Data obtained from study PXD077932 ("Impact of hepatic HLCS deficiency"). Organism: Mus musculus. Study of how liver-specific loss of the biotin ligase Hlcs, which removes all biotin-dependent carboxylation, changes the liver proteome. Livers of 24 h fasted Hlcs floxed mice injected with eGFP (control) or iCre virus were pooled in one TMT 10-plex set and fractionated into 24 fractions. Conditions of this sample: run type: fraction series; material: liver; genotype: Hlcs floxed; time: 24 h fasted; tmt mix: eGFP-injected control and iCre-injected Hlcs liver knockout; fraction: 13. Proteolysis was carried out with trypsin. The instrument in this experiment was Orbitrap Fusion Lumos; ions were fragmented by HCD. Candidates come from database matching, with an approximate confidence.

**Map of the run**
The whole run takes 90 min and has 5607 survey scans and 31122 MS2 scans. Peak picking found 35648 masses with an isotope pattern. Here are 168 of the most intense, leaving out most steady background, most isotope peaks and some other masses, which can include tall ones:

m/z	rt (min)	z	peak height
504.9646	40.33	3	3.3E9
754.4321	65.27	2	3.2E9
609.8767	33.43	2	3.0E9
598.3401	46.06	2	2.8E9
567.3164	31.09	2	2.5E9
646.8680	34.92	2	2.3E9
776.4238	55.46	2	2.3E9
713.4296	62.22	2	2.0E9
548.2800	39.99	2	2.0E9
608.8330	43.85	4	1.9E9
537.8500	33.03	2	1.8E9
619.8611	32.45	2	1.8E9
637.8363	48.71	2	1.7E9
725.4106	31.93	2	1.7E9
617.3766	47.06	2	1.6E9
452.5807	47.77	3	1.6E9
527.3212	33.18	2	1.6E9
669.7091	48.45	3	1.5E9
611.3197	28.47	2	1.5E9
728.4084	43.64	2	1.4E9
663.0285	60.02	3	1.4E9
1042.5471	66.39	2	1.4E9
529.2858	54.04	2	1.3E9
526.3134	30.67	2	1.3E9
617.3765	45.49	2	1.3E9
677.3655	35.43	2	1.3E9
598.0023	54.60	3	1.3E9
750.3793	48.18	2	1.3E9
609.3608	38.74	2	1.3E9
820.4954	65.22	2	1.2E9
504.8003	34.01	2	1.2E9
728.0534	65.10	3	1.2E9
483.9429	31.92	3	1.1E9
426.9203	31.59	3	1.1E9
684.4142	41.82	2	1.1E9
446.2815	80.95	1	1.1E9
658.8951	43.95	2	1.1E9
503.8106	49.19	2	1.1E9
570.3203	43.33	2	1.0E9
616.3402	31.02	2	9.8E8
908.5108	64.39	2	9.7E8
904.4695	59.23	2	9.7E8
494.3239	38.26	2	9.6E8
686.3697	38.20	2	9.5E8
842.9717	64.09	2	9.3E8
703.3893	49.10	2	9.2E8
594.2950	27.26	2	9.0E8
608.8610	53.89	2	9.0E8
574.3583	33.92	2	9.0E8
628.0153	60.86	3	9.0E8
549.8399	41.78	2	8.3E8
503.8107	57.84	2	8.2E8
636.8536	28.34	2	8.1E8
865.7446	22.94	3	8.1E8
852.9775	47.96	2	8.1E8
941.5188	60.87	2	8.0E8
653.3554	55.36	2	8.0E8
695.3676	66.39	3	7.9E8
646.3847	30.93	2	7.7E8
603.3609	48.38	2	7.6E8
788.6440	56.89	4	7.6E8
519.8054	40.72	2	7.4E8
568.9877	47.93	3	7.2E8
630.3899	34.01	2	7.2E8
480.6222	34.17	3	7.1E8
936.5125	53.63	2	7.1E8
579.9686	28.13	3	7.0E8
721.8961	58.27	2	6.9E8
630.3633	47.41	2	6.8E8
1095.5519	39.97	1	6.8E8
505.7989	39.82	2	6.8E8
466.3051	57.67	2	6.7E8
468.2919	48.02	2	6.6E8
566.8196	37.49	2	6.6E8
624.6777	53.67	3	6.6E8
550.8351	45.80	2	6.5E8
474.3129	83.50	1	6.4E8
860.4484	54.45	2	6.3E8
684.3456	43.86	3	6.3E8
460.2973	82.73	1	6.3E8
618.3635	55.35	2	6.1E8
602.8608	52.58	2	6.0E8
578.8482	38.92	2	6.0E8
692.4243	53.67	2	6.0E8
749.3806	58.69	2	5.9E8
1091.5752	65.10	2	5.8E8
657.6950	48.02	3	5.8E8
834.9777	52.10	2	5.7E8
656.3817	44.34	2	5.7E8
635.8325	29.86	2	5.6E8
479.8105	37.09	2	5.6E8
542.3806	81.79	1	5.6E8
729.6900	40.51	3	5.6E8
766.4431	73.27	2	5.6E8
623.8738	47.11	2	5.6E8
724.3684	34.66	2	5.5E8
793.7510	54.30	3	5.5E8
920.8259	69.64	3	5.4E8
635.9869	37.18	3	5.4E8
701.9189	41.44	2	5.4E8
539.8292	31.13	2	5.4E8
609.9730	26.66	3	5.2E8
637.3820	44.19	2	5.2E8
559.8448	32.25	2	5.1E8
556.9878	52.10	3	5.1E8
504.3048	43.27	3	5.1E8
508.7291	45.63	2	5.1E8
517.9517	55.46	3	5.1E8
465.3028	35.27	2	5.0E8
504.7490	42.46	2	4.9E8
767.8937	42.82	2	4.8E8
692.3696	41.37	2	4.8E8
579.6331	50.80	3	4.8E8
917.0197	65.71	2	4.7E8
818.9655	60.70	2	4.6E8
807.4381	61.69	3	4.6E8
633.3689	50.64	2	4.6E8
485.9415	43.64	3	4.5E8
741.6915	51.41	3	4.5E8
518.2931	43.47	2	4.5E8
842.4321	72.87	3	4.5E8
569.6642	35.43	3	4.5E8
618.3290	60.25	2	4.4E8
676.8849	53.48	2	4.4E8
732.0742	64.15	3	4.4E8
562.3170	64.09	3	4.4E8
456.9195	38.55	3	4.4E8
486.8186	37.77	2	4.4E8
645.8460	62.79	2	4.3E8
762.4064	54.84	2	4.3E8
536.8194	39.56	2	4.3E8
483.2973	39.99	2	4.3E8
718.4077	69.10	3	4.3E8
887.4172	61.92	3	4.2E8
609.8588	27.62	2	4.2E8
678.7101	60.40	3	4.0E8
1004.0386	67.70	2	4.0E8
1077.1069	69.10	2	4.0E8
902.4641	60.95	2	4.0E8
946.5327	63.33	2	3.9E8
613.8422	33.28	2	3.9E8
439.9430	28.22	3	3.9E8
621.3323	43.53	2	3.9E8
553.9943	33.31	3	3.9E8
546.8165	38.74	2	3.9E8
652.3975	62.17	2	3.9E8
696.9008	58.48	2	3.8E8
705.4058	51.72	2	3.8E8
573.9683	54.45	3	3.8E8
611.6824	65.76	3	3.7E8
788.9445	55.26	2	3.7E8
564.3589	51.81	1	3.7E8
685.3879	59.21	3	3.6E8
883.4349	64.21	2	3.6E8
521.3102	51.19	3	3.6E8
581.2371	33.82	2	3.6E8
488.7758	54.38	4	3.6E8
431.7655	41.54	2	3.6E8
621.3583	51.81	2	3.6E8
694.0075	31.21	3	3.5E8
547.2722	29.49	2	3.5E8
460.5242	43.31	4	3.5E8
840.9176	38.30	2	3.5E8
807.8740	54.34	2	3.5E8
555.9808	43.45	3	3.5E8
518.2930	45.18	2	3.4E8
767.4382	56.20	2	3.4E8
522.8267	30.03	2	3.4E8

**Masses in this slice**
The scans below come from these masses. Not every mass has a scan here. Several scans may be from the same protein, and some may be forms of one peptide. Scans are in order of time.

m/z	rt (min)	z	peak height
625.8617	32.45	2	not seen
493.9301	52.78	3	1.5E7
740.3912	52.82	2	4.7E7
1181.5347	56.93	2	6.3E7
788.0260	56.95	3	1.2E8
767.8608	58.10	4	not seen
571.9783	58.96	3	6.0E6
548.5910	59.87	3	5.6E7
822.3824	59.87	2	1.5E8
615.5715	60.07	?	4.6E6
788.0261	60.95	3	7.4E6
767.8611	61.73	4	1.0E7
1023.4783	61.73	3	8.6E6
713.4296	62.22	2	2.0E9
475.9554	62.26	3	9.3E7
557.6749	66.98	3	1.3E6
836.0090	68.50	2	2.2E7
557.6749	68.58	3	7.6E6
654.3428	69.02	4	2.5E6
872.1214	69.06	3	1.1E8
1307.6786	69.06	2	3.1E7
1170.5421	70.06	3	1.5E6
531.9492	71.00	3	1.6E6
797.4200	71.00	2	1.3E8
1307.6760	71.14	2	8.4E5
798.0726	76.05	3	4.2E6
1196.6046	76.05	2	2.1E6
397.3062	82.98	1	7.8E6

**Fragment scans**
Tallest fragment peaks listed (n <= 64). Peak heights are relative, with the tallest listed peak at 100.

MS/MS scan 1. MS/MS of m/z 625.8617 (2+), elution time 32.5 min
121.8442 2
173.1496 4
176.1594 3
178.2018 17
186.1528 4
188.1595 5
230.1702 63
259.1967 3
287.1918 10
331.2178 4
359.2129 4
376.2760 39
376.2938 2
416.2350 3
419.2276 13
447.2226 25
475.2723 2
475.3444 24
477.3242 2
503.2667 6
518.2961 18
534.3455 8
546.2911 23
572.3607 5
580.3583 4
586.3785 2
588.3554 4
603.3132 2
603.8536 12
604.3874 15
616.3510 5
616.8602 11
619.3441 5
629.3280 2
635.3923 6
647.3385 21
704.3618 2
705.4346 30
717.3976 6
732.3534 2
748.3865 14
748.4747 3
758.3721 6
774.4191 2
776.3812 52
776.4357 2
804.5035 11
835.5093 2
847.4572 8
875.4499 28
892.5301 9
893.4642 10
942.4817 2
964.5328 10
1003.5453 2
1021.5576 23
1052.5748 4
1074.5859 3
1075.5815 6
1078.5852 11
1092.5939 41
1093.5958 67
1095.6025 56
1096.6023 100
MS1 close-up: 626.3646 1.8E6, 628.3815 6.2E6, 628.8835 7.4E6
Fragment assignments: y1 +K(+229.16) at 376.28; y2 +V at 475.34; y3 +E at 604.39; y4 +T at 705.43; y5 +V at 804.50; y6 +C(+57.02) at 964.53; b1 +(+229.16)-G at 287.19; b2 +C(+57.02) at 447.22; b3 +V at 546.29; b4 +T at 647.34; b5 +E at 776.38; b6 +V at 875.45; y3-H2O at 586.38; b4-H2O at 629.33; b5-H2O at 758.37; a1 at 259.20; a2 at 419.23; a3 at 518.30; a4 at 619.34; a5 at 748.39; a6 at 847.46; precursor-H2O 2+ at 616.86; intact tag at 230.17
ID: (+229.16)-GC(+57.02)VTEVK(+229.16)
Confidence: 0.99
From: Cathepsin S (Ctss, O70370)

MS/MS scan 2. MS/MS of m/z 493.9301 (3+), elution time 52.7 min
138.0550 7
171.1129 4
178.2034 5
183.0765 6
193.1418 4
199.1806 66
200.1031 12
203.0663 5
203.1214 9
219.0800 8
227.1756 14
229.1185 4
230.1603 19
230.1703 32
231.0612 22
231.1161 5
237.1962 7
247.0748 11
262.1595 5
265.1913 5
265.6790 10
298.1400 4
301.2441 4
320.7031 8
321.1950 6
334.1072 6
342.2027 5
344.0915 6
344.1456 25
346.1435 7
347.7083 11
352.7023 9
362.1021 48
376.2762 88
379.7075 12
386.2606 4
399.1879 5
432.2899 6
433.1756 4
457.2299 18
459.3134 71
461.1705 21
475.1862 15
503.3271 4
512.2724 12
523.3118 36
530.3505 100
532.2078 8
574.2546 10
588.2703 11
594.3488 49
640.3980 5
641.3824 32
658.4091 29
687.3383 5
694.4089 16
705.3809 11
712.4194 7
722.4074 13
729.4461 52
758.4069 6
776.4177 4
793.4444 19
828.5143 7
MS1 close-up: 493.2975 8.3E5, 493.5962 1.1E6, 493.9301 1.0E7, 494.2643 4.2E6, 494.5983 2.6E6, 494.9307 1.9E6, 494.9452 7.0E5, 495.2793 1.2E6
Fragment assignments: y1 +K(+229.16) at 376.28; y2 +M(+15.99) at 523.31; y2 2+ at 262.16; y3 +A at 594.35; y4 +Q at 722.41; y5 +A at 793.44; b2 +LI at 227.18; b3 +D at 342.20; b4 +D at 457.23; b5 +M at 588.27; b6 +V at 687.34; y2-CH4SO at 459.31; y2-CH4SO 2+ at 230.16; y3-CH4SO at 530.35; y4-CH4SO at 658.41; y4-NH3 at 705.38; y5-CH4SO at 729.45; y5-NH3 at 776.42; y6-CH4SO at 828.51; a2 at 199.18; int IDD at 344.15; int DMV at 346.14; int DDM at 362.10; int DDMV at 461.17; int IDDM at 475.19; intact tag at 230.17
ID: LIDDMVAQAM(+15.99)K(+229.16)
Confidence: 0.99
From: Isocitrate dehydrogenase [NADP] cytoplasmic (Idh1, O88844)

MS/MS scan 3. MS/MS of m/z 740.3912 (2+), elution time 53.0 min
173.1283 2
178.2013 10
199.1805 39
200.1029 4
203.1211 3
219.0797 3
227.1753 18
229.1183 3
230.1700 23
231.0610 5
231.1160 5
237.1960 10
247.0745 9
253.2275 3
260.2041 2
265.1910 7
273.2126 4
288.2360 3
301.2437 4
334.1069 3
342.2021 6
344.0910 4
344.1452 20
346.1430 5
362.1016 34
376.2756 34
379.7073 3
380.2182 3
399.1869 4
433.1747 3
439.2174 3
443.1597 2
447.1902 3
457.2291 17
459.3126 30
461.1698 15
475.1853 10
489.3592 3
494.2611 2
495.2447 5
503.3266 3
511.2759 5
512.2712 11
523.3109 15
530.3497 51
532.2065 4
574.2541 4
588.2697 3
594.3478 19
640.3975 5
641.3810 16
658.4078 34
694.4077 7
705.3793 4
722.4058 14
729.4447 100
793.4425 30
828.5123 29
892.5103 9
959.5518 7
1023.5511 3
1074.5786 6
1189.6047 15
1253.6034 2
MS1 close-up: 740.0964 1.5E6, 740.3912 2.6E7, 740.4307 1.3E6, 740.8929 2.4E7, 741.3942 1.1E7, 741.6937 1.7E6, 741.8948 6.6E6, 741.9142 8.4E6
The same neutral mass as scan 2, in a different charge state and at about the same time. Recurring here: scan 2's b3, b4, b5, y1, y2, y3, y4 and y5.
Fragment assignments: y1 +K(+229.16) at 376.28; y2 +M(+15.99) at 523.31; y3 +A at 594.35; y4 +Q at 722.41; y5 +A at 793.44; y6 +V at 892.51; y7 +M at 1023.55; y9 +DD at 1253.60; b2 +LI at 227.18; b3 +D at 342.20; b4 +D at 457.23; b5 +M at 588.27; y2-CH4SO at 459.31; y3-CH4SO at 530.35; y4-CH4SO at 658.41; y4-NH3 at 705.38; y5-CH4SO at 729.44; y6-CH4SO at 828.51; y7-CH4SO at 959.55; y8-CH4SO at 1074.58; y9-CH4SO at 1189.60; b4-H2O at 439.22; a2 at 199.18; int IDD at 344.15; int DMV at 346.14; int DDM at 362.10; int DDMV at 461.17; int IDDM at 475.19; intact tag at 230.17
ID: LIDDMVAQAM(+15.99)K(+229.16)
Confidence: 0.99
From: Isocitrate dehydrogenase [NADP] cytoplasmic (Idh1, O88844)

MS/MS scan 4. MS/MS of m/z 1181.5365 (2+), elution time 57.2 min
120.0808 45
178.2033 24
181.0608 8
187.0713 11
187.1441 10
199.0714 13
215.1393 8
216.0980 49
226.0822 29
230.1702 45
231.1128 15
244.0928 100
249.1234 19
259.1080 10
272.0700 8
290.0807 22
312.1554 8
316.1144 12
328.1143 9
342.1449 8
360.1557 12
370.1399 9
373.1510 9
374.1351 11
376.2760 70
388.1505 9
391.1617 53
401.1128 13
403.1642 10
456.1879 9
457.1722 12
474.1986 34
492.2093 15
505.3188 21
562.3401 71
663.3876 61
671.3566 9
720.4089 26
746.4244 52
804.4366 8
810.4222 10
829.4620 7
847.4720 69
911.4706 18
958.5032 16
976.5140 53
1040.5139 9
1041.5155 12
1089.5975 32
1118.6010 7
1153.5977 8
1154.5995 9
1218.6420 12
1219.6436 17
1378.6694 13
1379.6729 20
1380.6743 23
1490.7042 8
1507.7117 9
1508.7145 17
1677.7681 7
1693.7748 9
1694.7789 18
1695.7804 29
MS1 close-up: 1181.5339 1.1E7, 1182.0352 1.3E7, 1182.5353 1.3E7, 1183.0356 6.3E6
Fragment assignments: y1 +K(+229.16) at 376.28; y2 +E at 505.32; y3 +G at 562.34; y4 +T at 663.39; y5 +M(+15.99) at 810.42; y6 +T at 911.47; y7 +E at 1040.51; y8 +L at 1153.60; b2 +NE at 244.09; b3 +F at 391.16; b4 +T at 492.21; y5-CH4SO at 746.42; y6-CH4SO at 847.47; y7-CH4SO at 976.51; y8-CH4SO at 1089.60; y9-CH4SO at 1218.64; y10-CH4SO at 1378.67; y11-CH4SO at 1507.71; y13-CH4SO at 1693.77; b2-H2O at 226.08; b3-H2O at 373.15; b3-NH3 at 374.14; b4-H2O at 474.20; a2 at 216.10; int GE at 187.07; int TL-CO at 187.14; int TL at 215.14; int FT-H2O at 231.11; int FT at 249.12; int EC(+57.02)-H2O at 272.07; int EC(+57.02) at 290.08; int GEE at 316.11; int C(+57.02)EL at 403.16; F immonium at 120.08; intact tag at 230.17; y7 iso1 at 1041.52; y8 iso1 at 1154.60; y9-CH4SO iso1 at 1219.64; y10-CH4SO iso1 at 1379.67; y10-CH4SO iso2 at 1380.67; y13-CH4SO iso1 at 1694.78; y13-CH4SO iso2 at 1695.78
ID: NEFTLGEEC(+57.02)ELETM(+15.99)TGEK(+229.16)
Confidence: 0.99
From: Fatty acid-binding protein, liver (Fabp1, P12710)

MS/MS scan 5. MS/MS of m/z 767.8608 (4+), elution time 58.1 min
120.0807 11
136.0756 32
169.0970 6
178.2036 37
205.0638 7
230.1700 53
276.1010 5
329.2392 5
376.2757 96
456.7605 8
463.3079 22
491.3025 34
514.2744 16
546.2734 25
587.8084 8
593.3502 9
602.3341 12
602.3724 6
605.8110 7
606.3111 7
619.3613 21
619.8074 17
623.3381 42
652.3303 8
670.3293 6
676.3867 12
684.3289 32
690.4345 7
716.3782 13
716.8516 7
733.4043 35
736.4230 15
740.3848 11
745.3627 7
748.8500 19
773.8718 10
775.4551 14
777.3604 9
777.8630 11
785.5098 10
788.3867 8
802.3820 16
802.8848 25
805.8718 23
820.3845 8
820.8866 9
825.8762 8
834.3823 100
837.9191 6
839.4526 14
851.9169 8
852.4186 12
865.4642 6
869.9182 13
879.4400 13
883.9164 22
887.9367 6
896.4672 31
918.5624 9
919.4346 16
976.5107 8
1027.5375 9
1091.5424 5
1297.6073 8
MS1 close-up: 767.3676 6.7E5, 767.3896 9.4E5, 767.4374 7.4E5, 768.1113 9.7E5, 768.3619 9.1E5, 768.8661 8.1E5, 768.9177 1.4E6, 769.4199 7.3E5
Fragment assignments: y1 +K(+229.16) at 376.28; y2 +D at 491.30; y3 +Q at 619.36; y4 +N at 733.40; y5 +Y at 896.47; b1 +(+229.16)-V at 329.24; b3 +TY at 593.35; b4 +M(+15.99) at 740.38; b5 +V at 839.45; b6 +H at 976.51; b7 +D at 1091.54; b7 2+ at 546.27; b8 2+ +F at 619.81; b9 2+ +E at 684.33; b10 2+ +E at 748.85; b11 2+ +G at 777.36; b12 2+ +G at 805.87; b13 2+ +G at 834.38; b14 2+ +V at 883.92; b15 2+ +A at 919.43; y3-NH3 at 602.33; y4-NH3 at 716.38; y5-NH3 at 879.44; y13-H2O 2+ at 777.86; b4-CH4SO at 676.39; b5-CH4SO at 775.46; b7-CH4SO at 1027.54; int M(+15.99)G at 205.06; int AM(+15.99)G at 276.10; F immonium at 120.08; Y immonium at 136.08; intact tag at 230.17
ID: (+229.16)-VTYM(+15.99)VHDFEEGGGVAM(+15.99)GMYNQDK(+229.16)
Confidence: 0.65
Close rivals: (+229.16)-VTYM(+15.99)VHDFEEGGGVAMGM(+15.99)YNQDK(+229.16) [0.30]
The peaks do not settle the modification site.
From: Isocitrate dehydrogenase [NADP] cytoplasmic (Idh1, O88844)

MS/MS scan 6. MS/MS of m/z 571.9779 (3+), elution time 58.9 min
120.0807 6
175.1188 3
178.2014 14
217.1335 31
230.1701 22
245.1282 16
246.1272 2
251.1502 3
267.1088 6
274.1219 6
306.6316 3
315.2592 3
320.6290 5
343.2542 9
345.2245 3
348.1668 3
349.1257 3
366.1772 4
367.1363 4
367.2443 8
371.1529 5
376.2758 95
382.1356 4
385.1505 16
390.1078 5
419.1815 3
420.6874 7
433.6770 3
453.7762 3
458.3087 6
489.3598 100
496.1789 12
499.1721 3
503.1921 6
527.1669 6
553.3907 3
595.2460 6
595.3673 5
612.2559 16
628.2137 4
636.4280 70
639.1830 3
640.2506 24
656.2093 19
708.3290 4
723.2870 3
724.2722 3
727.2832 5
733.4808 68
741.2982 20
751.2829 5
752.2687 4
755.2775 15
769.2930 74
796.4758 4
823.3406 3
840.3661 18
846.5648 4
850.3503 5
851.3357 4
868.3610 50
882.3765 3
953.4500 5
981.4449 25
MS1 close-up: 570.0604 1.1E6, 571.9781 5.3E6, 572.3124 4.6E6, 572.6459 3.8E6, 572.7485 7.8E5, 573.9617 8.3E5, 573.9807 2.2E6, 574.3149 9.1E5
Fragment assignments: y1 +K(+229.16) at 376.28; y2 +I at 489.36; y3 +F at 636.43; y4 +P at 733.48; y4 2+ at 367.24; y5 +L at 846.56; b2 +LC(+57.02) at 274.12; b4 +ND at 503.19; b5 +H at 640.25; b5 2+ at 320.63; b6 +E at 769.29; b6 2+ at 385.15; b7 +V at 868.36; b8 +L at 981.44; b6-H2O at 751.28; b6-NH3 at 752.27; b7-H2O at 850.35; b7-NH3 at 851.34; a2 at 246.13; a5 at 612.26; a6 at 741.30; a7 at 840.37; a8 at 953.45; int PF-CO at 217.13; int PF at 245.13; int HE at 267.11; int HEV-H2O at 348.17; int HEV at 366.18; int NDH at 367.14; int DHE at 382.14; int C(+57.02)ND at 390.11; int NDHE at 496.18; int C(+57.02)NDH at 527.17; F immonium at 120.08; intact tag at 230.17
ID: LC(+57.02)NDHEVLPFIK(+229.16)
Confidence: 0.99
From: Heterogeneous nuclear ribonucleoprotein L-like (Hnrnpll, Q921F4)

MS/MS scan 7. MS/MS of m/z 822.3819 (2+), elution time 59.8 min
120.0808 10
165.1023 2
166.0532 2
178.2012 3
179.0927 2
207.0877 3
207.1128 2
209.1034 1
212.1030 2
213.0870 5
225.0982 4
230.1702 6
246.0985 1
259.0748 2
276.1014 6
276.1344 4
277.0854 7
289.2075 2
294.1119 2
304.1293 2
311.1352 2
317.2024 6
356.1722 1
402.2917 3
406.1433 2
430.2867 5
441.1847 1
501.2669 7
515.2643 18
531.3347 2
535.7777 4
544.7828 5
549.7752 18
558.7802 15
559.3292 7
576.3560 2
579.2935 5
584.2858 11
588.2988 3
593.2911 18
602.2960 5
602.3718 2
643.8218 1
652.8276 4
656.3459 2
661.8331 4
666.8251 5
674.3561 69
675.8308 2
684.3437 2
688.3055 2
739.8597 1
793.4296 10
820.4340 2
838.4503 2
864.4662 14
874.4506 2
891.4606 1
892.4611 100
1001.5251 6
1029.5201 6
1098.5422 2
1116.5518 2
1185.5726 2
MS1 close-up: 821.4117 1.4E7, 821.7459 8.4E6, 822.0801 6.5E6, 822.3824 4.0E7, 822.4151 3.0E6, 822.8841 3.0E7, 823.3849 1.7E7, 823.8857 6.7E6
Fragment assignments: y1 +M(+15.99) at 166.05; y2 +Q at 294.11; y3 +F at 441.18; b1 +(+229.16)-S at 317.20; b2 +I at 430.29; b3 +E at 559.33; b4 +D at 674.36; b6 +FA at 892.46; b7 +H at 1029.52; b7 2+ at 515.26; b8 +S at 1116.55; b8 2+ at 558.78; b9 2+ +S at 602.30; b10 2+ +F at 675.83; b11 2+ +Q at 739.86; y2-H2O at 276.10; y2-NH3 at 277.09; y6-CH4SO at 688.31; b4-H2O at 656.35; b6-H2O at 874.45; b8-H2O at 1098.54; b8-H2O 2+ at 549.78; b9-H2O at 1185.57; b9-H2O 2+ at 593.29; b10-H2O 2+ at 666.83; a1 at 289.21; a2 at 402.29; a3 at 531.33; a6 at 864.47; a7 at 1001.53; int HS-H2O at 207.09; int AH at 209.10; int HS at 225.10; int FQ at 276.13; int FAH at 356.17; F immonium at 120.08; intact tag at 230.17
ID: (+229.16)-SIEDFAHSSFQM(+15.99)
Confidence: 0.99
From: Isocitrate dehydrogenase [NADP] cytoplasmic (Idh1, O88844)

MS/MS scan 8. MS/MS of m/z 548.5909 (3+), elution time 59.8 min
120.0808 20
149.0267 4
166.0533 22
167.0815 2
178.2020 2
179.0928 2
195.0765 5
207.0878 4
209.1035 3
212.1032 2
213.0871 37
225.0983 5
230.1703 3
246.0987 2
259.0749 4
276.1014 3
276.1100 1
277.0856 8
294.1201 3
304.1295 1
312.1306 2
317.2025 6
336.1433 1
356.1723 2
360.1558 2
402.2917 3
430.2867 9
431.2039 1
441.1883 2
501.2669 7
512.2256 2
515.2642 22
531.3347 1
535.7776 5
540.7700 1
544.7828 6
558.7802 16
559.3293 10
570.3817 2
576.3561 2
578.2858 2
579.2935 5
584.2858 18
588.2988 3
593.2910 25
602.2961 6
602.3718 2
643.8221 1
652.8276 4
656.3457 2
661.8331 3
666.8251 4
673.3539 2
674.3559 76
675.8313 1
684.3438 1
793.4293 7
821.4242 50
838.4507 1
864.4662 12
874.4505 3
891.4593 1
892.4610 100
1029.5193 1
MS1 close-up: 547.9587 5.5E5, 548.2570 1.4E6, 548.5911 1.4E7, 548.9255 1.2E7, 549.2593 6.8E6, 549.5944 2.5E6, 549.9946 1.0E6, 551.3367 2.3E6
Same neutral mass as scan 7, at another charge and at about the same time. Shared peaks include scan 7's b4, b6, b7, b7 2+, b8 2+, b9 2+, b10 2+ and y1.
Fragment assignments: y1 +M(+15.99) at 166.05; b1 +(+229.16)-S at 317.20; b2 +I at 430.29; b3 +E at 559.33; b4 +D at 674.36; b5 +F at 821.42; b6 +A at 892.46; b7 +H at 1029.52; b7 2+ at 515.26; b8 2+ +S at 558.78; b9 2+ +S at 602.30; b10 2+ +F at 675.83; y2-H2O at 276.10; y2-NH3 at 277.09; b4-H2O at 656.35; b6-H2O at 874.45; b9-H2O 2+ at 593.29; b10-H2O 2+ at 666.83; a2 at 402.29; a3 at 531.33; a5 at 793.43; a6 at 864.47; int HS-H2O at 207.09; int AH at 209.10; int HS at 225.10; int HSS-H2O at 294.12; int HSS at 312.13; int FAH at 356.17; F immonium at 120.08; intact tag at 230.17
ID: (+229.16)-SIEDFAHSSFQM(+15.99)
Confidence: 0.99
From: Isocitrate dehydrogenase [NADP] cytoplasmic (Idh1, O88844)

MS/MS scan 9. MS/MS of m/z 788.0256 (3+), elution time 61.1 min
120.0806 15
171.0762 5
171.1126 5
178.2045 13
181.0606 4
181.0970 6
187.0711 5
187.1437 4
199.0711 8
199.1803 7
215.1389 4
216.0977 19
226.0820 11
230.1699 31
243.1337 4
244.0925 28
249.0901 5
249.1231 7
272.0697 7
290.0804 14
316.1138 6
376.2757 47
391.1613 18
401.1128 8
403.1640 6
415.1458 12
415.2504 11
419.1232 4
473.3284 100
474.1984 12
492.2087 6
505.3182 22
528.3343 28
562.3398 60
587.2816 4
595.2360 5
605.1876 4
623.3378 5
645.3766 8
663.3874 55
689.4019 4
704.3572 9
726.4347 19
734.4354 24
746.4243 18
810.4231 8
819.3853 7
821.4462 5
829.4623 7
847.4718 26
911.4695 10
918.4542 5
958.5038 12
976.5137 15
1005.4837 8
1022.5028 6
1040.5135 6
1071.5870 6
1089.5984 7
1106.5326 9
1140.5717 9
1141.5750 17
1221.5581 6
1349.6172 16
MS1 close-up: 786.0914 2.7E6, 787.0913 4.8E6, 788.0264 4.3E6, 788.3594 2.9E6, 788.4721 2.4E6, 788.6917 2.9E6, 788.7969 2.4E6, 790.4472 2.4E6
Same neutral mass as scan 4, in a different charge state, but 4 min later. The peaks in common include scan 4's b4, y1, y2, y3, y4, y5, y6 and y7.
Fragment assignments: y1 +K(+229.16) at 376.28; y2 +E at 505.32; y3 +G at 562.34; y4 +T at 663.39; y5 +M(+15.99) at 810.42; y6 +T at 911.47; y7 +E at 1040.51; b2 +NE at 244.09; b3 +F at 391.16; b4 +T at 492.21; y4-H2O at 645.38; y5-CH4SO at 746.42; y6-CH4SO at 847.47; y7-CH4SO at 976.51; y7-H2O at 1022.50; y8-CH4SO at 1089.60; b2-H2O at 226.08; b4-H2O at 474.20; b5-H2O at 587.28; a2 at 216.10; int GEE at 316.11; int EEC(+57.02)-H2O at 401.11; int C(+57.02)EL at 403.16; int EEC(+57.02) at 419.12; F immonium at 120.08; intact tag at 230.17
ID: NEFTLGEEC(+57.02)ELETM(+15.99)TGEK(+229.16)
Confidence: 0.99
From: Fatty acid-binding protein, liver (Fabp1, P12710)

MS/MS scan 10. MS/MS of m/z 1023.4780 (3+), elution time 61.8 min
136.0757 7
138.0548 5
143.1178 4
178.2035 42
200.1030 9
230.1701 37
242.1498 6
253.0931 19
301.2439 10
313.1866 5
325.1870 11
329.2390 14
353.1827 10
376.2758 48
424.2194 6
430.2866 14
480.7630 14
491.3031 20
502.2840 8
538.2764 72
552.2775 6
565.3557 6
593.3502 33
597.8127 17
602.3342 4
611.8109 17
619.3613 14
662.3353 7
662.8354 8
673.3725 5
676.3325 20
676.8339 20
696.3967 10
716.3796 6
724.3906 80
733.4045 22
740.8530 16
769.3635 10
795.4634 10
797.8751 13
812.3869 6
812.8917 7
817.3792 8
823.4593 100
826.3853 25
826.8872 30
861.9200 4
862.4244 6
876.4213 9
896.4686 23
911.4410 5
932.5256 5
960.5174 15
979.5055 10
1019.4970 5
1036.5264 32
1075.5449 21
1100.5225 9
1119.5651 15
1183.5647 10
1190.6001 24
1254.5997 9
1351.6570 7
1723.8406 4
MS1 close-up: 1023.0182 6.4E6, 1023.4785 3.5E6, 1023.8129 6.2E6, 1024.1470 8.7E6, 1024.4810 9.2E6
Fragment assignments: y1 +K(+229.16) at 376.28; y2 +D at 491.30; y3 +Q at 619.36; y4 +N at 733.40; y5 +Y at 896.47; y7 +GM(+15.99) at 1100.52; b1 +(+229.16)-V at 329.24; b2 +T at 430.29; b3 +Y at 593.35; b4 +M at 724.39; b5 +V at 823.46; b6 +H at 960.52; b6 2+ at 480.76; b7 +D at 1075.54; b7 2+ at 538.28; b8 2+ +F at 611.81; b9 +E at 1351.66; b9 2+ at 676.33; b10 2+ +E at 740.85; b11 2+ +G at 769.36; b12 2+ +G at 797.88; b13 2+ +G at 826.39; b15 2+ +VA at 911.44; y3-NH3 at 602.33; y4-NH3 at 716.38; y6-CH4SO at 979.51; y7-CH4SO at 1036.53; y8-CH4SO at 1183.56; y9-CH4SO at 1254.60; b13-H2O 2+ at 817.38; a1 at 301.24; a3 at 565.36; a4 at 696.40; a5 at 795.46; a6 at 932.53; int HD at 253.09; Y immonium at 136.08; intact tag at 230.17; b9 2+ iso1 at 676.83; b13 2+ iso1 at 826.89
ID: (+229.16)-VTYMVHDFEEGGGVAM(+15.99)GM(+15.99)YNQDK(+229.16)
Confidence: 0.99
From: Isocitrate dehydrogenase [NADP] cytoplasmic (Idh1, O88844)

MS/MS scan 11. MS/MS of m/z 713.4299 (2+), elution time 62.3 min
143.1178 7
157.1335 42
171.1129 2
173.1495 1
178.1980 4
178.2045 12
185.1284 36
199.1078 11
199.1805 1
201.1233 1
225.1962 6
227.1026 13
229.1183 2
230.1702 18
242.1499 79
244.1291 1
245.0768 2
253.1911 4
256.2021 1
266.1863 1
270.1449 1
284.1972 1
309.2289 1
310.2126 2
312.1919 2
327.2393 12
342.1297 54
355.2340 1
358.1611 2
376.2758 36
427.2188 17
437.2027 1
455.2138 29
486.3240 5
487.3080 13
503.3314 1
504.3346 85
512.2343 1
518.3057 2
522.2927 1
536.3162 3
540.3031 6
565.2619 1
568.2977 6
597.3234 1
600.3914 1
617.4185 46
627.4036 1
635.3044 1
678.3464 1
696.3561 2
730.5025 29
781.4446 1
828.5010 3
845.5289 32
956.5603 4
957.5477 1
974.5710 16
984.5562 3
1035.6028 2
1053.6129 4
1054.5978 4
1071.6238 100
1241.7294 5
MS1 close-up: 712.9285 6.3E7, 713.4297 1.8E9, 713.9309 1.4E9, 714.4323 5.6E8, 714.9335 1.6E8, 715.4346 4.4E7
Fragment assignments: y1 +K(+229.16) at 376.28; y2 +Q at 504.33; y3 +I at 617.42; y4 +L at 730.50; y5 +D at 845.53; y6 +E at 974.57; y7 +P at 1071.62; y7 2+ at 536.32; y9 +GL at 1241.73; b2 +AI at 185.13; b3 +G at 242.15; b4 +L at 355.23; b7 +PED at 696.36; y2-H2O at 486.32; y2-NH3 at 487.31; y3-NH3 at 600.39; y5-NH3 at 828.50; y6-H2O at 956.56; y6-NH3 at 957.55; y7-H2O at 1053.61; y7-NH3 at 1054.60; b7-H2O at 678.35; a2 at 157.13; a4 at 327.24; int IG-CO at 143.12; int IG at 171.11; int PE-CO at 199.11; int DL-CO at 201.12; int PE at 227.10; int DL at 229.12; int ED at 245.08; int IGL at 284.20; int PED at 342.13; int EDL at 358.16; int LPED at 455.21; int PEDLI at 568.30; intact tag at 230.17
ID: AIGLPEDLIQK(+229.16)
Confidence: 0.99
From: Fatty acid-binding protein, liver (Fabp1, P12710)

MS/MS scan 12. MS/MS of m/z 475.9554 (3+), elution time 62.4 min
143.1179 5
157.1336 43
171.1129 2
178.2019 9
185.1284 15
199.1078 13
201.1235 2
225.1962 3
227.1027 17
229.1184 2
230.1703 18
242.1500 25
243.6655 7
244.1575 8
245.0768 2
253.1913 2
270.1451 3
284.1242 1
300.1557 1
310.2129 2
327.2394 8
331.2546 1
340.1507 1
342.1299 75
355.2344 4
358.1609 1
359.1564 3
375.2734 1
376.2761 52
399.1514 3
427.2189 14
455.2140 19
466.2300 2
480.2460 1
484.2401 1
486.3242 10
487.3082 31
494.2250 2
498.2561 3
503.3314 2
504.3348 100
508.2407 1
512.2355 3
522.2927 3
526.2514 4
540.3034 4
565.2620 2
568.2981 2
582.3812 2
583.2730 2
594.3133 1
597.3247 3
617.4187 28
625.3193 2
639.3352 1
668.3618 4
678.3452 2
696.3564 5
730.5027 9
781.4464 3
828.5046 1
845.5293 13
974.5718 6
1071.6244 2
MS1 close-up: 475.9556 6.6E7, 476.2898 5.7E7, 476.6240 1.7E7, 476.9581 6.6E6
The same neutral mass as scan 11, at another charge and at about the same time. The peaks in common include scan 11's b7, y1, y2, y3, y4, y5, y6 and y7.
Fragment assignments: y1 +K(+229.16) at 376.28; y2 +Q at 504.33; y3 +I at 617.42; y4 +L at 730.50; y5 +D at 845.53; y6 +E at 974.57; y7 +P at 1071.62; b2 +AI at 185.13; b3 +G at 242.15; b4 +L at 355.23; b7 +PED at 696.36; y2-H2O at 486.32; y2-NH3 at 487.31; y2-NH3 2+ at 244.16; y5-NH3 at 828.50; b7-H2O at 678.35; a2 at 157.13; a4 at 327.24; a7 at 668.36; int IG-CO at 143.12; int IG at 171.11; int PE-CO at 199.11; int DL-CO at 201.12; int PE at 227.10; int DL at 229.12; int ED at 245.08; int EDL-H2O at 340.15; int PED at 342.13; int EDL at 358.16; int LPED at 455.21; int PEDLI at 568.30; intact tag at 230.17
ID: AIGLPEDLIQK(+229.16)
Confidence: 0.99
From: Fatty acid-binding protein, liver (Fabp1, P12710)

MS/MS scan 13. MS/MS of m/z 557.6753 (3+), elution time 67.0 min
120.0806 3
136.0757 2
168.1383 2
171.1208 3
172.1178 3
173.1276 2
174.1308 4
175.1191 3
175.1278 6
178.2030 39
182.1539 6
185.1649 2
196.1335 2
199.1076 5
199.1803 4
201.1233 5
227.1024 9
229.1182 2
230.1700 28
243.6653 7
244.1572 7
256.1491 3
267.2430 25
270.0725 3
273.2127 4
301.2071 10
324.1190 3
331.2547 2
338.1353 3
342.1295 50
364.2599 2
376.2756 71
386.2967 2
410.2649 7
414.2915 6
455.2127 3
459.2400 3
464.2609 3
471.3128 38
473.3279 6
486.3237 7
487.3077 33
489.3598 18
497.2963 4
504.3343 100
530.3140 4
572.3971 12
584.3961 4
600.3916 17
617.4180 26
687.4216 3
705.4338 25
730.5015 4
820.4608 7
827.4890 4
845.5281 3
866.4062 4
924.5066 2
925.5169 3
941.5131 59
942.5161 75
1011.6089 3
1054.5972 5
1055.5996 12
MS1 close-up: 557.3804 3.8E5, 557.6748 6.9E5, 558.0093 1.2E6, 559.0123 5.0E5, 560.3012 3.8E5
Compared with scan 11, this peptide measures about 245.16 Da heavier. Shared peaks include scan 11's y1, y2, y3, y4 and y5. Moved by the same mass: scan 11's b7 to 941.51.
Fragment assignments: y1 +K(+229.16) at 376.28; y2 +Q at 504.33; y3 +I at 617.42; y4 +L at 730.50; y5 +D at 845.53; b1 +(+229.16)-A at 301.21; b2 +I at 414.29; b3 +G at 471.31; b4 +L at 584.40; b7 +P(+15.99)ED at 941.51; b8 +L at 1054.60; y2-H2O at 486.32; y2-NH3 at 487.31; y2-NH3 2+ at 244.16; y3-NH3 at 600.39; a1 at 273.21; a2 at 386.30; int DL-CO at 201.12; int DL at 229.12; intact tag at 230.17
ID: (+229.16)-AIGLP(+15.99)EDLIQK(+229.16)
Confidence: 0.70
Close rivals: another sequence or form [0.30]
From: Fatty acid-binding protein, liver (Fabp1, P12710), if the peptide is right

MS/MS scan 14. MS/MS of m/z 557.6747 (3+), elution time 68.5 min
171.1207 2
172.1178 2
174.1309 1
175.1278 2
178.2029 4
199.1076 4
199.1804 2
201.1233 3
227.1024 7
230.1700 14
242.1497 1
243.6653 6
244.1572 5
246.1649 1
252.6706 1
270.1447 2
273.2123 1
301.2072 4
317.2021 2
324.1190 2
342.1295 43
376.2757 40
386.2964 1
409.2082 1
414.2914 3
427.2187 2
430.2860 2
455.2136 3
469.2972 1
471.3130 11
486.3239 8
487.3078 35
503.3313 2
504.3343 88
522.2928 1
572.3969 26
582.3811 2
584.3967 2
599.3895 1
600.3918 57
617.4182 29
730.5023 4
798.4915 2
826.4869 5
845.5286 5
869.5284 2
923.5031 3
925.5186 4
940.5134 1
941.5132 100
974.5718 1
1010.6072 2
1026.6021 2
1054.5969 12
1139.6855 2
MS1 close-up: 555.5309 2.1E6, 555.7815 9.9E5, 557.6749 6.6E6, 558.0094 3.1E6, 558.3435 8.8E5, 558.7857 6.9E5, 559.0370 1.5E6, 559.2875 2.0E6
Fragment assignments: y1 +K(+229.16) at 376.28; y2 +Q at 504.33; y2 2+ at 252.67; y3 +I at 617.42; y4 +L at 730.50; y5 +D at 845.53; y6 +E at 974.57; b1 +(+229.16)-A at 301.21; b2 +I at 414.29; b3 +G at 471.31; b4 +L at 584.40; b6 +P(+15.99)E at 826.49; b7 +D at 941.51; b8 +L at 1054.60; y2-H2O at 486.32; y2-NH3 at 487.31; y2-NH3 2+ at 244.16; y3-NH3 at 600.39; b7-H2O at 923.50; a1 at 273.21; a2 at 386.30; a6 at 798.49; a8 at 1026.60; int IQ at 242.15; intact tag at 230.17
ID: (+229.16)-AIGLP(+15.99)EDLIQK(+229.16)
Confidence: 0.35
Close rivals: another sequence or form [0.65]
From: Fatty acid-binding protein, liver (Fabp1, P12710), if the peptide is right

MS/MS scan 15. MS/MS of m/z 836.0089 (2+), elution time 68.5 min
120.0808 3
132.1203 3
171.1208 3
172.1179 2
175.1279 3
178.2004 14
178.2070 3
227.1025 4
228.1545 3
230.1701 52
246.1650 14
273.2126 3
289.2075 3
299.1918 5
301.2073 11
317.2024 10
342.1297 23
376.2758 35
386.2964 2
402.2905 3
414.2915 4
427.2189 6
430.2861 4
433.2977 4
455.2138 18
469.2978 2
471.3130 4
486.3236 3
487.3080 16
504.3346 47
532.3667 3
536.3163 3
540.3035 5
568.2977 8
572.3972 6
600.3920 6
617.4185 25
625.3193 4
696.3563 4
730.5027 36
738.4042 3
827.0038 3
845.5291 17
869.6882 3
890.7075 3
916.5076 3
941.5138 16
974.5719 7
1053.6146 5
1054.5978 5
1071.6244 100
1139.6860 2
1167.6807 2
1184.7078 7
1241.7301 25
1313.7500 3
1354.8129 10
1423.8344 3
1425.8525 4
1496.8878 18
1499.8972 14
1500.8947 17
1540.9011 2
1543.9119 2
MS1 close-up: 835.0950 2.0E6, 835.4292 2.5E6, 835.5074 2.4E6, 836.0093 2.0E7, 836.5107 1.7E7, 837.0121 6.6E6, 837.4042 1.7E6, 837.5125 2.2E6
Fragment assignments: none made
ID: no reliable match

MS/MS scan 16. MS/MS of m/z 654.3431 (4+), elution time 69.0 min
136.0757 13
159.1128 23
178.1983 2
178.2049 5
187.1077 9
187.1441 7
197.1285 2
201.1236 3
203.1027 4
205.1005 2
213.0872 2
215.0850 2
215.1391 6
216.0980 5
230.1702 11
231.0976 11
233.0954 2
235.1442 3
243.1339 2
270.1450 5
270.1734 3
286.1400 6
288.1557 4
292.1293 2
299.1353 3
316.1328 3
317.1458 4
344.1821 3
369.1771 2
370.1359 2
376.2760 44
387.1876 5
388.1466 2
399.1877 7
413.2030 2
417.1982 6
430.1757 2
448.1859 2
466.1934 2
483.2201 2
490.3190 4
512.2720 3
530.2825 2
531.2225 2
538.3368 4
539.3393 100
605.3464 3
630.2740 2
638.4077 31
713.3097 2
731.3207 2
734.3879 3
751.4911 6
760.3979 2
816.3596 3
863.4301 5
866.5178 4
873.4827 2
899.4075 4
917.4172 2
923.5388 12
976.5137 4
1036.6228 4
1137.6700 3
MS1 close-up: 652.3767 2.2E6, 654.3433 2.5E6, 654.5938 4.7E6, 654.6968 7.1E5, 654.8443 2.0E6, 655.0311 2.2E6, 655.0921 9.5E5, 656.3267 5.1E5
Fragment assignments: y1 +K(+229.16) at 376.28; y2 +Y at 539.34; y2 2+ at 270.17; y3 +V at 638.41; y4 +I at 751.49; y5 +D at 866.52; y6 +G at 923.54; y7 +L at 1036.62; y8 +T at 1137.67; b2 +SV at 187.11; b3 +T at 288.16; b4 +E at 417.20; b5 +L at 530.28; b9 at 917.42; b3-H2O at 270.15; b4-H2O at 399.19; b5-H2O at 512.27; b9-H2O at 899.41; a2 at 159.11; int TI-CO at 187.14; int TI-H2O at 197.13; int VT at 201.12; int TE-CO at 203.10; int TM-CO at 205.10; int TE-H2O at 213.09; int TM-H2O at 215.09; int TI at 215.14; int TN at 216.10; int TE at 231.10; int TM at 233.10; int EL at 243.13; int LGD at 286.14; int TNT-H2O at 299.14; int TNT at 317.15; int TEL at 344.18; int GDTI at 387.19; int NGDT at 388.15; int TNTM at 448.19; Y immonium at 136.08; intact tag at 230.17
ID: SVTELNGDTITNTMTLGDIVYK(+229.16)
Confidence: 0.99
From: Fatty acid-binding protein, liver (Fabp1, P12710)

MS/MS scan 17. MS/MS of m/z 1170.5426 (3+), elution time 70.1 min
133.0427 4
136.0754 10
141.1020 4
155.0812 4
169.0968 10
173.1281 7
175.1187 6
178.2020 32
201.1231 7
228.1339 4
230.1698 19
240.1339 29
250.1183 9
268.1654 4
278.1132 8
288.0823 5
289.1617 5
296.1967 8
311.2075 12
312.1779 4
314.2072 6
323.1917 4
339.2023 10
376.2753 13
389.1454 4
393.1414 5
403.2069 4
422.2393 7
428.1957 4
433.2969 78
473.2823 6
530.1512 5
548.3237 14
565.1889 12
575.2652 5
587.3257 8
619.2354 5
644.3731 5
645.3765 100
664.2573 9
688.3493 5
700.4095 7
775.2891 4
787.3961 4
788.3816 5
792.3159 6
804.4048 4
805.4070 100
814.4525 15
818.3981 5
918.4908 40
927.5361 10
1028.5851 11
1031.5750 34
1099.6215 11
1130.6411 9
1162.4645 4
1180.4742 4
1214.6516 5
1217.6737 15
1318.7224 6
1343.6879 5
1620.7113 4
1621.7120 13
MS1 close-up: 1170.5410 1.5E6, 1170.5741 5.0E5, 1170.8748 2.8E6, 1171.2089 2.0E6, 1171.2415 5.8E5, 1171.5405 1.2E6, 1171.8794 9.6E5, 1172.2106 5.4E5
Fragment assignments: y1 +K(+229.16) at 376.28; y2 +G at 433.30; y3 +D at 548.32; y4 +P at 645.38; y4 2+ at 323.19; y5 +C(+57.02) at 805.41; y5 2+ at 403.21; y6 +I at 918.49; y7 +L at 1031.58; y8 +V at 1130.64; y9 +S at 1217.67; y10 +T at 1318.72; b2 +NY at 278.11; b3 +D at 393.14; b5 +GD at 565.19; b6 +V at 664.26; b7 +Q at 792.32; b11 at 1180.47; y5-H2O at 787.40; y5-NH3 at 788.38; b7-NH3 at 775.29; b11-H2O at 1162.46; a2 at 250.12; int SL-CO at 173.13; int SL at 201.12; int VQ at 228.13; int DGD at 288.08; C(cam) immonium at 133.04; Y immonium at 136.08; intact tag at 230.17
ID: NYDGDVQSDSVAQGYGSLGMM(+15.99)TSVLIC(+57.02)PDGK(+229.16)
Confidence: 0.50
Close rivals: NYDGDVQSDSVAQGYGSLGM(+15.99)MTSVLIC(+57.02)PDGK(+229.16) [0.50]
The peaks do not settle the modification site.
From: Isocitrate dehydrogenase [NADP] cytoplasmic (Idh1, O88844)

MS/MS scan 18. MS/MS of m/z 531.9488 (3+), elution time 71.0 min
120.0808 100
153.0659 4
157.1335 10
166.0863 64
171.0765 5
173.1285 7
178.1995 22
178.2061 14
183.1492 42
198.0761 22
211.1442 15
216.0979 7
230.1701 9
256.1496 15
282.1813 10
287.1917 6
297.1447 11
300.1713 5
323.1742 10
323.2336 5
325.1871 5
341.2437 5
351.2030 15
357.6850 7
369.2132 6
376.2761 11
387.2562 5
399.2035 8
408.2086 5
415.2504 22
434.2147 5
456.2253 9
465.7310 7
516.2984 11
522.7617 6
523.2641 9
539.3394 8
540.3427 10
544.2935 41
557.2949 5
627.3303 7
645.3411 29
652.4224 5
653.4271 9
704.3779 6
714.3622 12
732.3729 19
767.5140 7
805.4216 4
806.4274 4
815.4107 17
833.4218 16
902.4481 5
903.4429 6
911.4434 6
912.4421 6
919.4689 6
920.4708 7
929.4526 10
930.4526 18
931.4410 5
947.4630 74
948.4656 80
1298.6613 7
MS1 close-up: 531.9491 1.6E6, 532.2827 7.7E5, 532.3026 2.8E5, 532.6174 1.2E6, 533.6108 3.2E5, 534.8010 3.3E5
Fragment assignments: y1 +F at 166.09; b1 +(+229.16)-G at 287.19; b2 +Q at 415.25; b3 +E at 544.29; b4 +T at 645.34; b5 +S at 732.37; b6 +T at 833.42; b7 +N at 947.46; b4-H2O at 627.33; b5-H2O at 714.36; b6-H2O at 815.41; b7-H2O at 929.45; a2 at 387.26; a3 at 516.30; a5 at 704.38; a6 at 805.42; a7 at 919.47; int PI-CO at 183.15; int PI at 211.14; int TN at 216.10; int PIA at 282.18; int NPI at 325.19; int PIAS at 369.21; F immonium at 120.08; intact tag at 230.17; a6 iso1 at 806.43; a7 iso1 at 920.47; b7 iso1 at 948.47
ID: (+229.16)-GQETSTNPIASIF
Confidence: 0.99
From: Isocitrate dehydrogenase [NADP] cytoplasmic (Idh1, O88844)

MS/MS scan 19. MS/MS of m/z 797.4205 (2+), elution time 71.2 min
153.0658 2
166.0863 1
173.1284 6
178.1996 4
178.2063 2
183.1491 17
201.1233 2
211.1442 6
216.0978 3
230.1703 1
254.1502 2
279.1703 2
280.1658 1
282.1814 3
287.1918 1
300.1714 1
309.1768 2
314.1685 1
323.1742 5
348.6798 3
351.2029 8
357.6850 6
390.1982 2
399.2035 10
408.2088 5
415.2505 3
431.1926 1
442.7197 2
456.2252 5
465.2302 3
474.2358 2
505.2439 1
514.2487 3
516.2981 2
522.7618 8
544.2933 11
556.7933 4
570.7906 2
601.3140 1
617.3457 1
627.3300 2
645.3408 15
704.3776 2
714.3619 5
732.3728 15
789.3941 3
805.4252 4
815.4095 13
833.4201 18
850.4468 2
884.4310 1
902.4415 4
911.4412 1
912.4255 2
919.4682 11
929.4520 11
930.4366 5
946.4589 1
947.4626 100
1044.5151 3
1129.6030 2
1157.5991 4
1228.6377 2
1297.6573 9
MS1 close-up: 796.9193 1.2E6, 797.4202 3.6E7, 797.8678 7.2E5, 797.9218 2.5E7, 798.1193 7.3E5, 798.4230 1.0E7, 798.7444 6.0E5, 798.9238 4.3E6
Same neutral mass as scan 18, at another charge and at about the same time. The peaks in common include scan 18's b1, b2, b3, b4, b5, b6, b7 and y1.
Fragment assignments: y1 +F at 166.09; y2 +I at 279.17; b1 +(+229.16)-G at 287.19; b2 +Q at 415.25; b3 +E at 544.29; b4 +T at 645.34; b5 +S at 732.37; b6 +T at 833.42; b7 +N at 947.46; b8 +P at 1044.52; b9 +I at 1157.60; b10 +A at 1228.64; b4-H2O at 627.33; b5-H2O at 714.36; b6-H2O at 815.41; b7-H2O at 929.45; b7-NH3 at 930.44; b11-H2O at 1297.66; a3 at 516.30; a4 at 617.35; a5 at 704.38; a6 at 805.43; a7 at 919.47; a9 at 1129.60; int SI-CO at 173.13; int PI-CO at 183.15; int SI at 201.12; int PI at 211.14; int TN at 216.10; int PIA at 282.18; intact tag at 230.17
ID: (+229.16)-GQETSTNPIASIF
Confidence: 0.99
From: Isocitrate dehydrogenase [NADP] cytoplasmic (Idh1, O88844)

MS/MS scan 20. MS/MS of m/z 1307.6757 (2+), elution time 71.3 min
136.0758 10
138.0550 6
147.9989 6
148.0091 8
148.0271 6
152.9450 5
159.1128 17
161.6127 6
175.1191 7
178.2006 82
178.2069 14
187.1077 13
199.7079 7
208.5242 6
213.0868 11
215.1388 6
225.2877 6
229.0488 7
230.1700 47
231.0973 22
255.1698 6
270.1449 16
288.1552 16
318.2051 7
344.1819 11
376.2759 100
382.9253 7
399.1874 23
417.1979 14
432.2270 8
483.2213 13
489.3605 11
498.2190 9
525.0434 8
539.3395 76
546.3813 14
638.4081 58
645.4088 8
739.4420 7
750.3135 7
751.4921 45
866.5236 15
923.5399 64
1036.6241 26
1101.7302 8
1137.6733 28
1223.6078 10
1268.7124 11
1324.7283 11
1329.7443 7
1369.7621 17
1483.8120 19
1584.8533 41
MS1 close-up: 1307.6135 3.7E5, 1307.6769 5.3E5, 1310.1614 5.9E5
Same neutral mass as scan 16, in a different charge state, but 2 min later. Recurring here: scan 16's y1, y2, y3, y4, y5, y6, y7 and y8.
Fragment assignments: y1 +K(+229.16) at 376.28; y2 +Y at 539.34; y3 +V at 638.41; y4 +I at 751.49; y5 +D at 866.52; y6 +G at 923.54; y7 +L at 1036.62; y8 +T at 1137.67; y9 +M at 1268.71; y10 +T at 1369.76; y11 +N at 1483.81; y12 +T at 1584.85; b2 +SV at 187.11; b3 +T at 288.16; b4 +E at 417.20; b3-H2O at 270.14; b4-H2O at 399.19; a2 at 159.11; int TE-H2O at 213.09; int TI at 215.14; int TE at 231.10; int TEL at 344.18; Y immonium at 136.08; intact tag at 230.17
ID: SVTELNGDTITNTMTLGDIVYK(+229.16)
Confidence: 0.99
From: Fatty acid-binding protein, liver (Fabp1, P12710)

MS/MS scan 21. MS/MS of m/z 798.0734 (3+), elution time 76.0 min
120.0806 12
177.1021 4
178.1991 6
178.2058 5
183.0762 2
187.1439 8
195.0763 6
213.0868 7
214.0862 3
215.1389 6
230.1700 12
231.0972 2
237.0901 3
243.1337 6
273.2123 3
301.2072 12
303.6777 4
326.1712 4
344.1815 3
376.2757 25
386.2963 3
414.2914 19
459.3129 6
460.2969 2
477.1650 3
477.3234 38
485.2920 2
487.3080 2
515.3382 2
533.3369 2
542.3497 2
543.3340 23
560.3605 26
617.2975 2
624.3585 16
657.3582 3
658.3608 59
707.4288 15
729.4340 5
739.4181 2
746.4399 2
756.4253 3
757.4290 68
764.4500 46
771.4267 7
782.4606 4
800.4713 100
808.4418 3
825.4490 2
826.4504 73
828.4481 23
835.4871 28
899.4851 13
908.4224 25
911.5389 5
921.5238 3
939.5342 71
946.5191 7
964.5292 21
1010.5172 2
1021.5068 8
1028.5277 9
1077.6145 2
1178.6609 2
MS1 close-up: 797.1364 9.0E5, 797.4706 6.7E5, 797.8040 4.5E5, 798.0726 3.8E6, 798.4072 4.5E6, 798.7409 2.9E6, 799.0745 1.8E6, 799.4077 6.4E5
Fragment assignments: y1 +K(+229.16) at 376.28; y2 +T at 477.32; y3 +M(+15.99) at 624.36; y4 +F at 771.43; y5 +G at 828.45; y6 +A at 899.49; y7 +E at 1028.53; y14 3+ at 617.30; b1 +(+229.16)-A at 301.21; b2 +L at 414.29; b3 +E at 543.33; b4 +D at 658.36; b5 +V at 757.43; b6 +C(+47.98) at 908.42; b7 +I at 1021.51; y2-H2O at 459.31; y2-NH3 at 460.30; y3-CH4SO at 560.36; y3-H2O 2+ at 303.68; y4-CH4SO at 707.43; y5-CH4SO at 764.45; y6-CH4SO at 835.49; y7-CH4SO at 964.53; y7-H2O at 1010.52; y8-CH4SO at 1077.61; y9-CH4SO at 1178.66; b5-H2O at 739.42; a1 at 273.21; a2 at 386.30; a3 at 515.34; a5 at 729.43; int TI-CO at 187.14; int ET-H2O at 213.09; int TI at 215.14; int ET at 231.10; int LE at 243.13; int IET-H2O at 326.17; int IET at 344.18; F immonium at 120.08; intact tag at 230.17
ID: (+229.16)-ALEDVC(+47.98)IETIEAGFM(+15.99)TK(+229.16)
Confidence: 0.90
From: Isocitrate dehydrogenase [NADP] cytoplasmic (Idh1, O88844)

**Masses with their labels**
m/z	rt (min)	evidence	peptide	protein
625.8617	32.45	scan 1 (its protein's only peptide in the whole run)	(+229.16)-GC(+57.02)VTEVK(+229.16)	Ctss (rests on one peptide)
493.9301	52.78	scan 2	LIDDMVAQAM(+15.99)K(+229.16)	Idh1
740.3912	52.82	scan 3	LIDDMVAQAM(+15.99)K(+229.16)	Idh1
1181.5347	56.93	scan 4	NEFTLGEEC(+57.02)ELETM(+15.99)TGEK(+229.16)	Fabp1
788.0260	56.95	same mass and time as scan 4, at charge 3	NEFTLGEEC(+57.02)ELETM(+15.99)TGEK(+229.16)	Fabp1
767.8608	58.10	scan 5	(+229.16)-VTYM(+15.99)VHDFEEGGGVAM(+15.99)GMYNQDK(+229.16) (site uncertain)	Idh1
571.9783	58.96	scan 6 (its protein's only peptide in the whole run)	LC(+57.02)NDHEVLPFIK(+229.16)	Hnrnpll (rests on one peptide)
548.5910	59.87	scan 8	(+229.16)-SIEDFAHSSFQM(+15.99)	Idh1
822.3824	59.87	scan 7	(+229.16)-SIEDFAHSSFQM(+15.99)	Idh1
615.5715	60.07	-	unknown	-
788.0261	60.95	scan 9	NEFTLGEEC(+57.02)ELETM(+15.99)TGEK(+229.16)	Fabp1
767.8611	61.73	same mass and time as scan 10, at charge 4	(+229.16)-VTYMVHDFEEGGGVAM(+15.99)GM(+15.99)YNQDK(+229.16)	Idh1
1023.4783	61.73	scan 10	(+229.16)-VTYMVHDFEEGGGVAM(+15.99)GM(+15.99)YNQDK(+229.16)	Idh1
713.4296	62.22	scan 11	AIGLPEDLIQK(+229.16)	Fabp1
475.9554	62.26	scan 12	AIGLPEDLIQK(+229.16)	Fabp1
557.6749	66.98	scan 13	(+229.16)-AIGLP(+15.99)EDLIQK(+229.16) (uncertain)	Fabp1, if the peptide is right
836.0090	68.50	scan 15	unknown	-
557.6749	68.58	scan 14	(+229.16)-AIGLP(+15.99)EDLIQK(+229.16) (only a guess)	Fabp1, if the peptide is right
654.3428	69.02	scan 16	SVTELNGDTITNTMTLGDIVYK(+229.16)	Fabp1
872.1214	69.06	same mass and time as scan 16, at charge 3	SVTELNGDTITNTMTLGDIVYK(+229.16)	Fabp1
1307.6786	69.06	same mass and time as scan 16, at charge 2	SVTELNGDTITNTMTLGDIVYK(+229.16)	Fabp1
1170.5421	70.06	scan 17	NYDGDVQSDSVAQGYGSLGMM(+15.99)TSVLIC(+57.02)PDGK(+229.16) (site uncertain)	Idh1
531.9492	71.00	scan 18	(+229.16)-GQETSTNPIASIF	Idh1
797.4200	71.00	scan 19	(+229.16)-GQETSTNPIASIF	Idh1
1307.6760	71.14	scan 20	SVTELNGDTITNTMTLGDIVYK(+229.16)	Fabp1
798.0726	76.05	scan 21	(+229.16)-ALEDVC(+47.98)IETIEAGFM(+15.99)TK(+229.16)	Idh1
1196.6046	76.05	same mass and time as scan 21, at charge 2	(+229.16)-ALEDVC(+47.98)IETIEAGFM(+15.99)TK(+229.16)	Idh1
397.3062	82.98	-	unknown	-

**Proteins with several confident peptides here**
- Scans 2, 3, 5, 7, 8, 10, 17, 18, 19 and 21: 6 peptides of Isocitrate dehydrogenase [NADP] cytoplasmic (Idh1, O88844). These scans cover residues 165-199, 250-260, 271-301, 322-334 and 358-374 of its 414 residues.
- Scans 4, 9, 11, 12, 16 and 20: 3 peptides of Fatty acid-binding protein, liver (Fabp1, P12710). These scans cover residues 21-31, 61-78 and 100-121 of its 127 residues. Scans 13 and 14 may belong here too.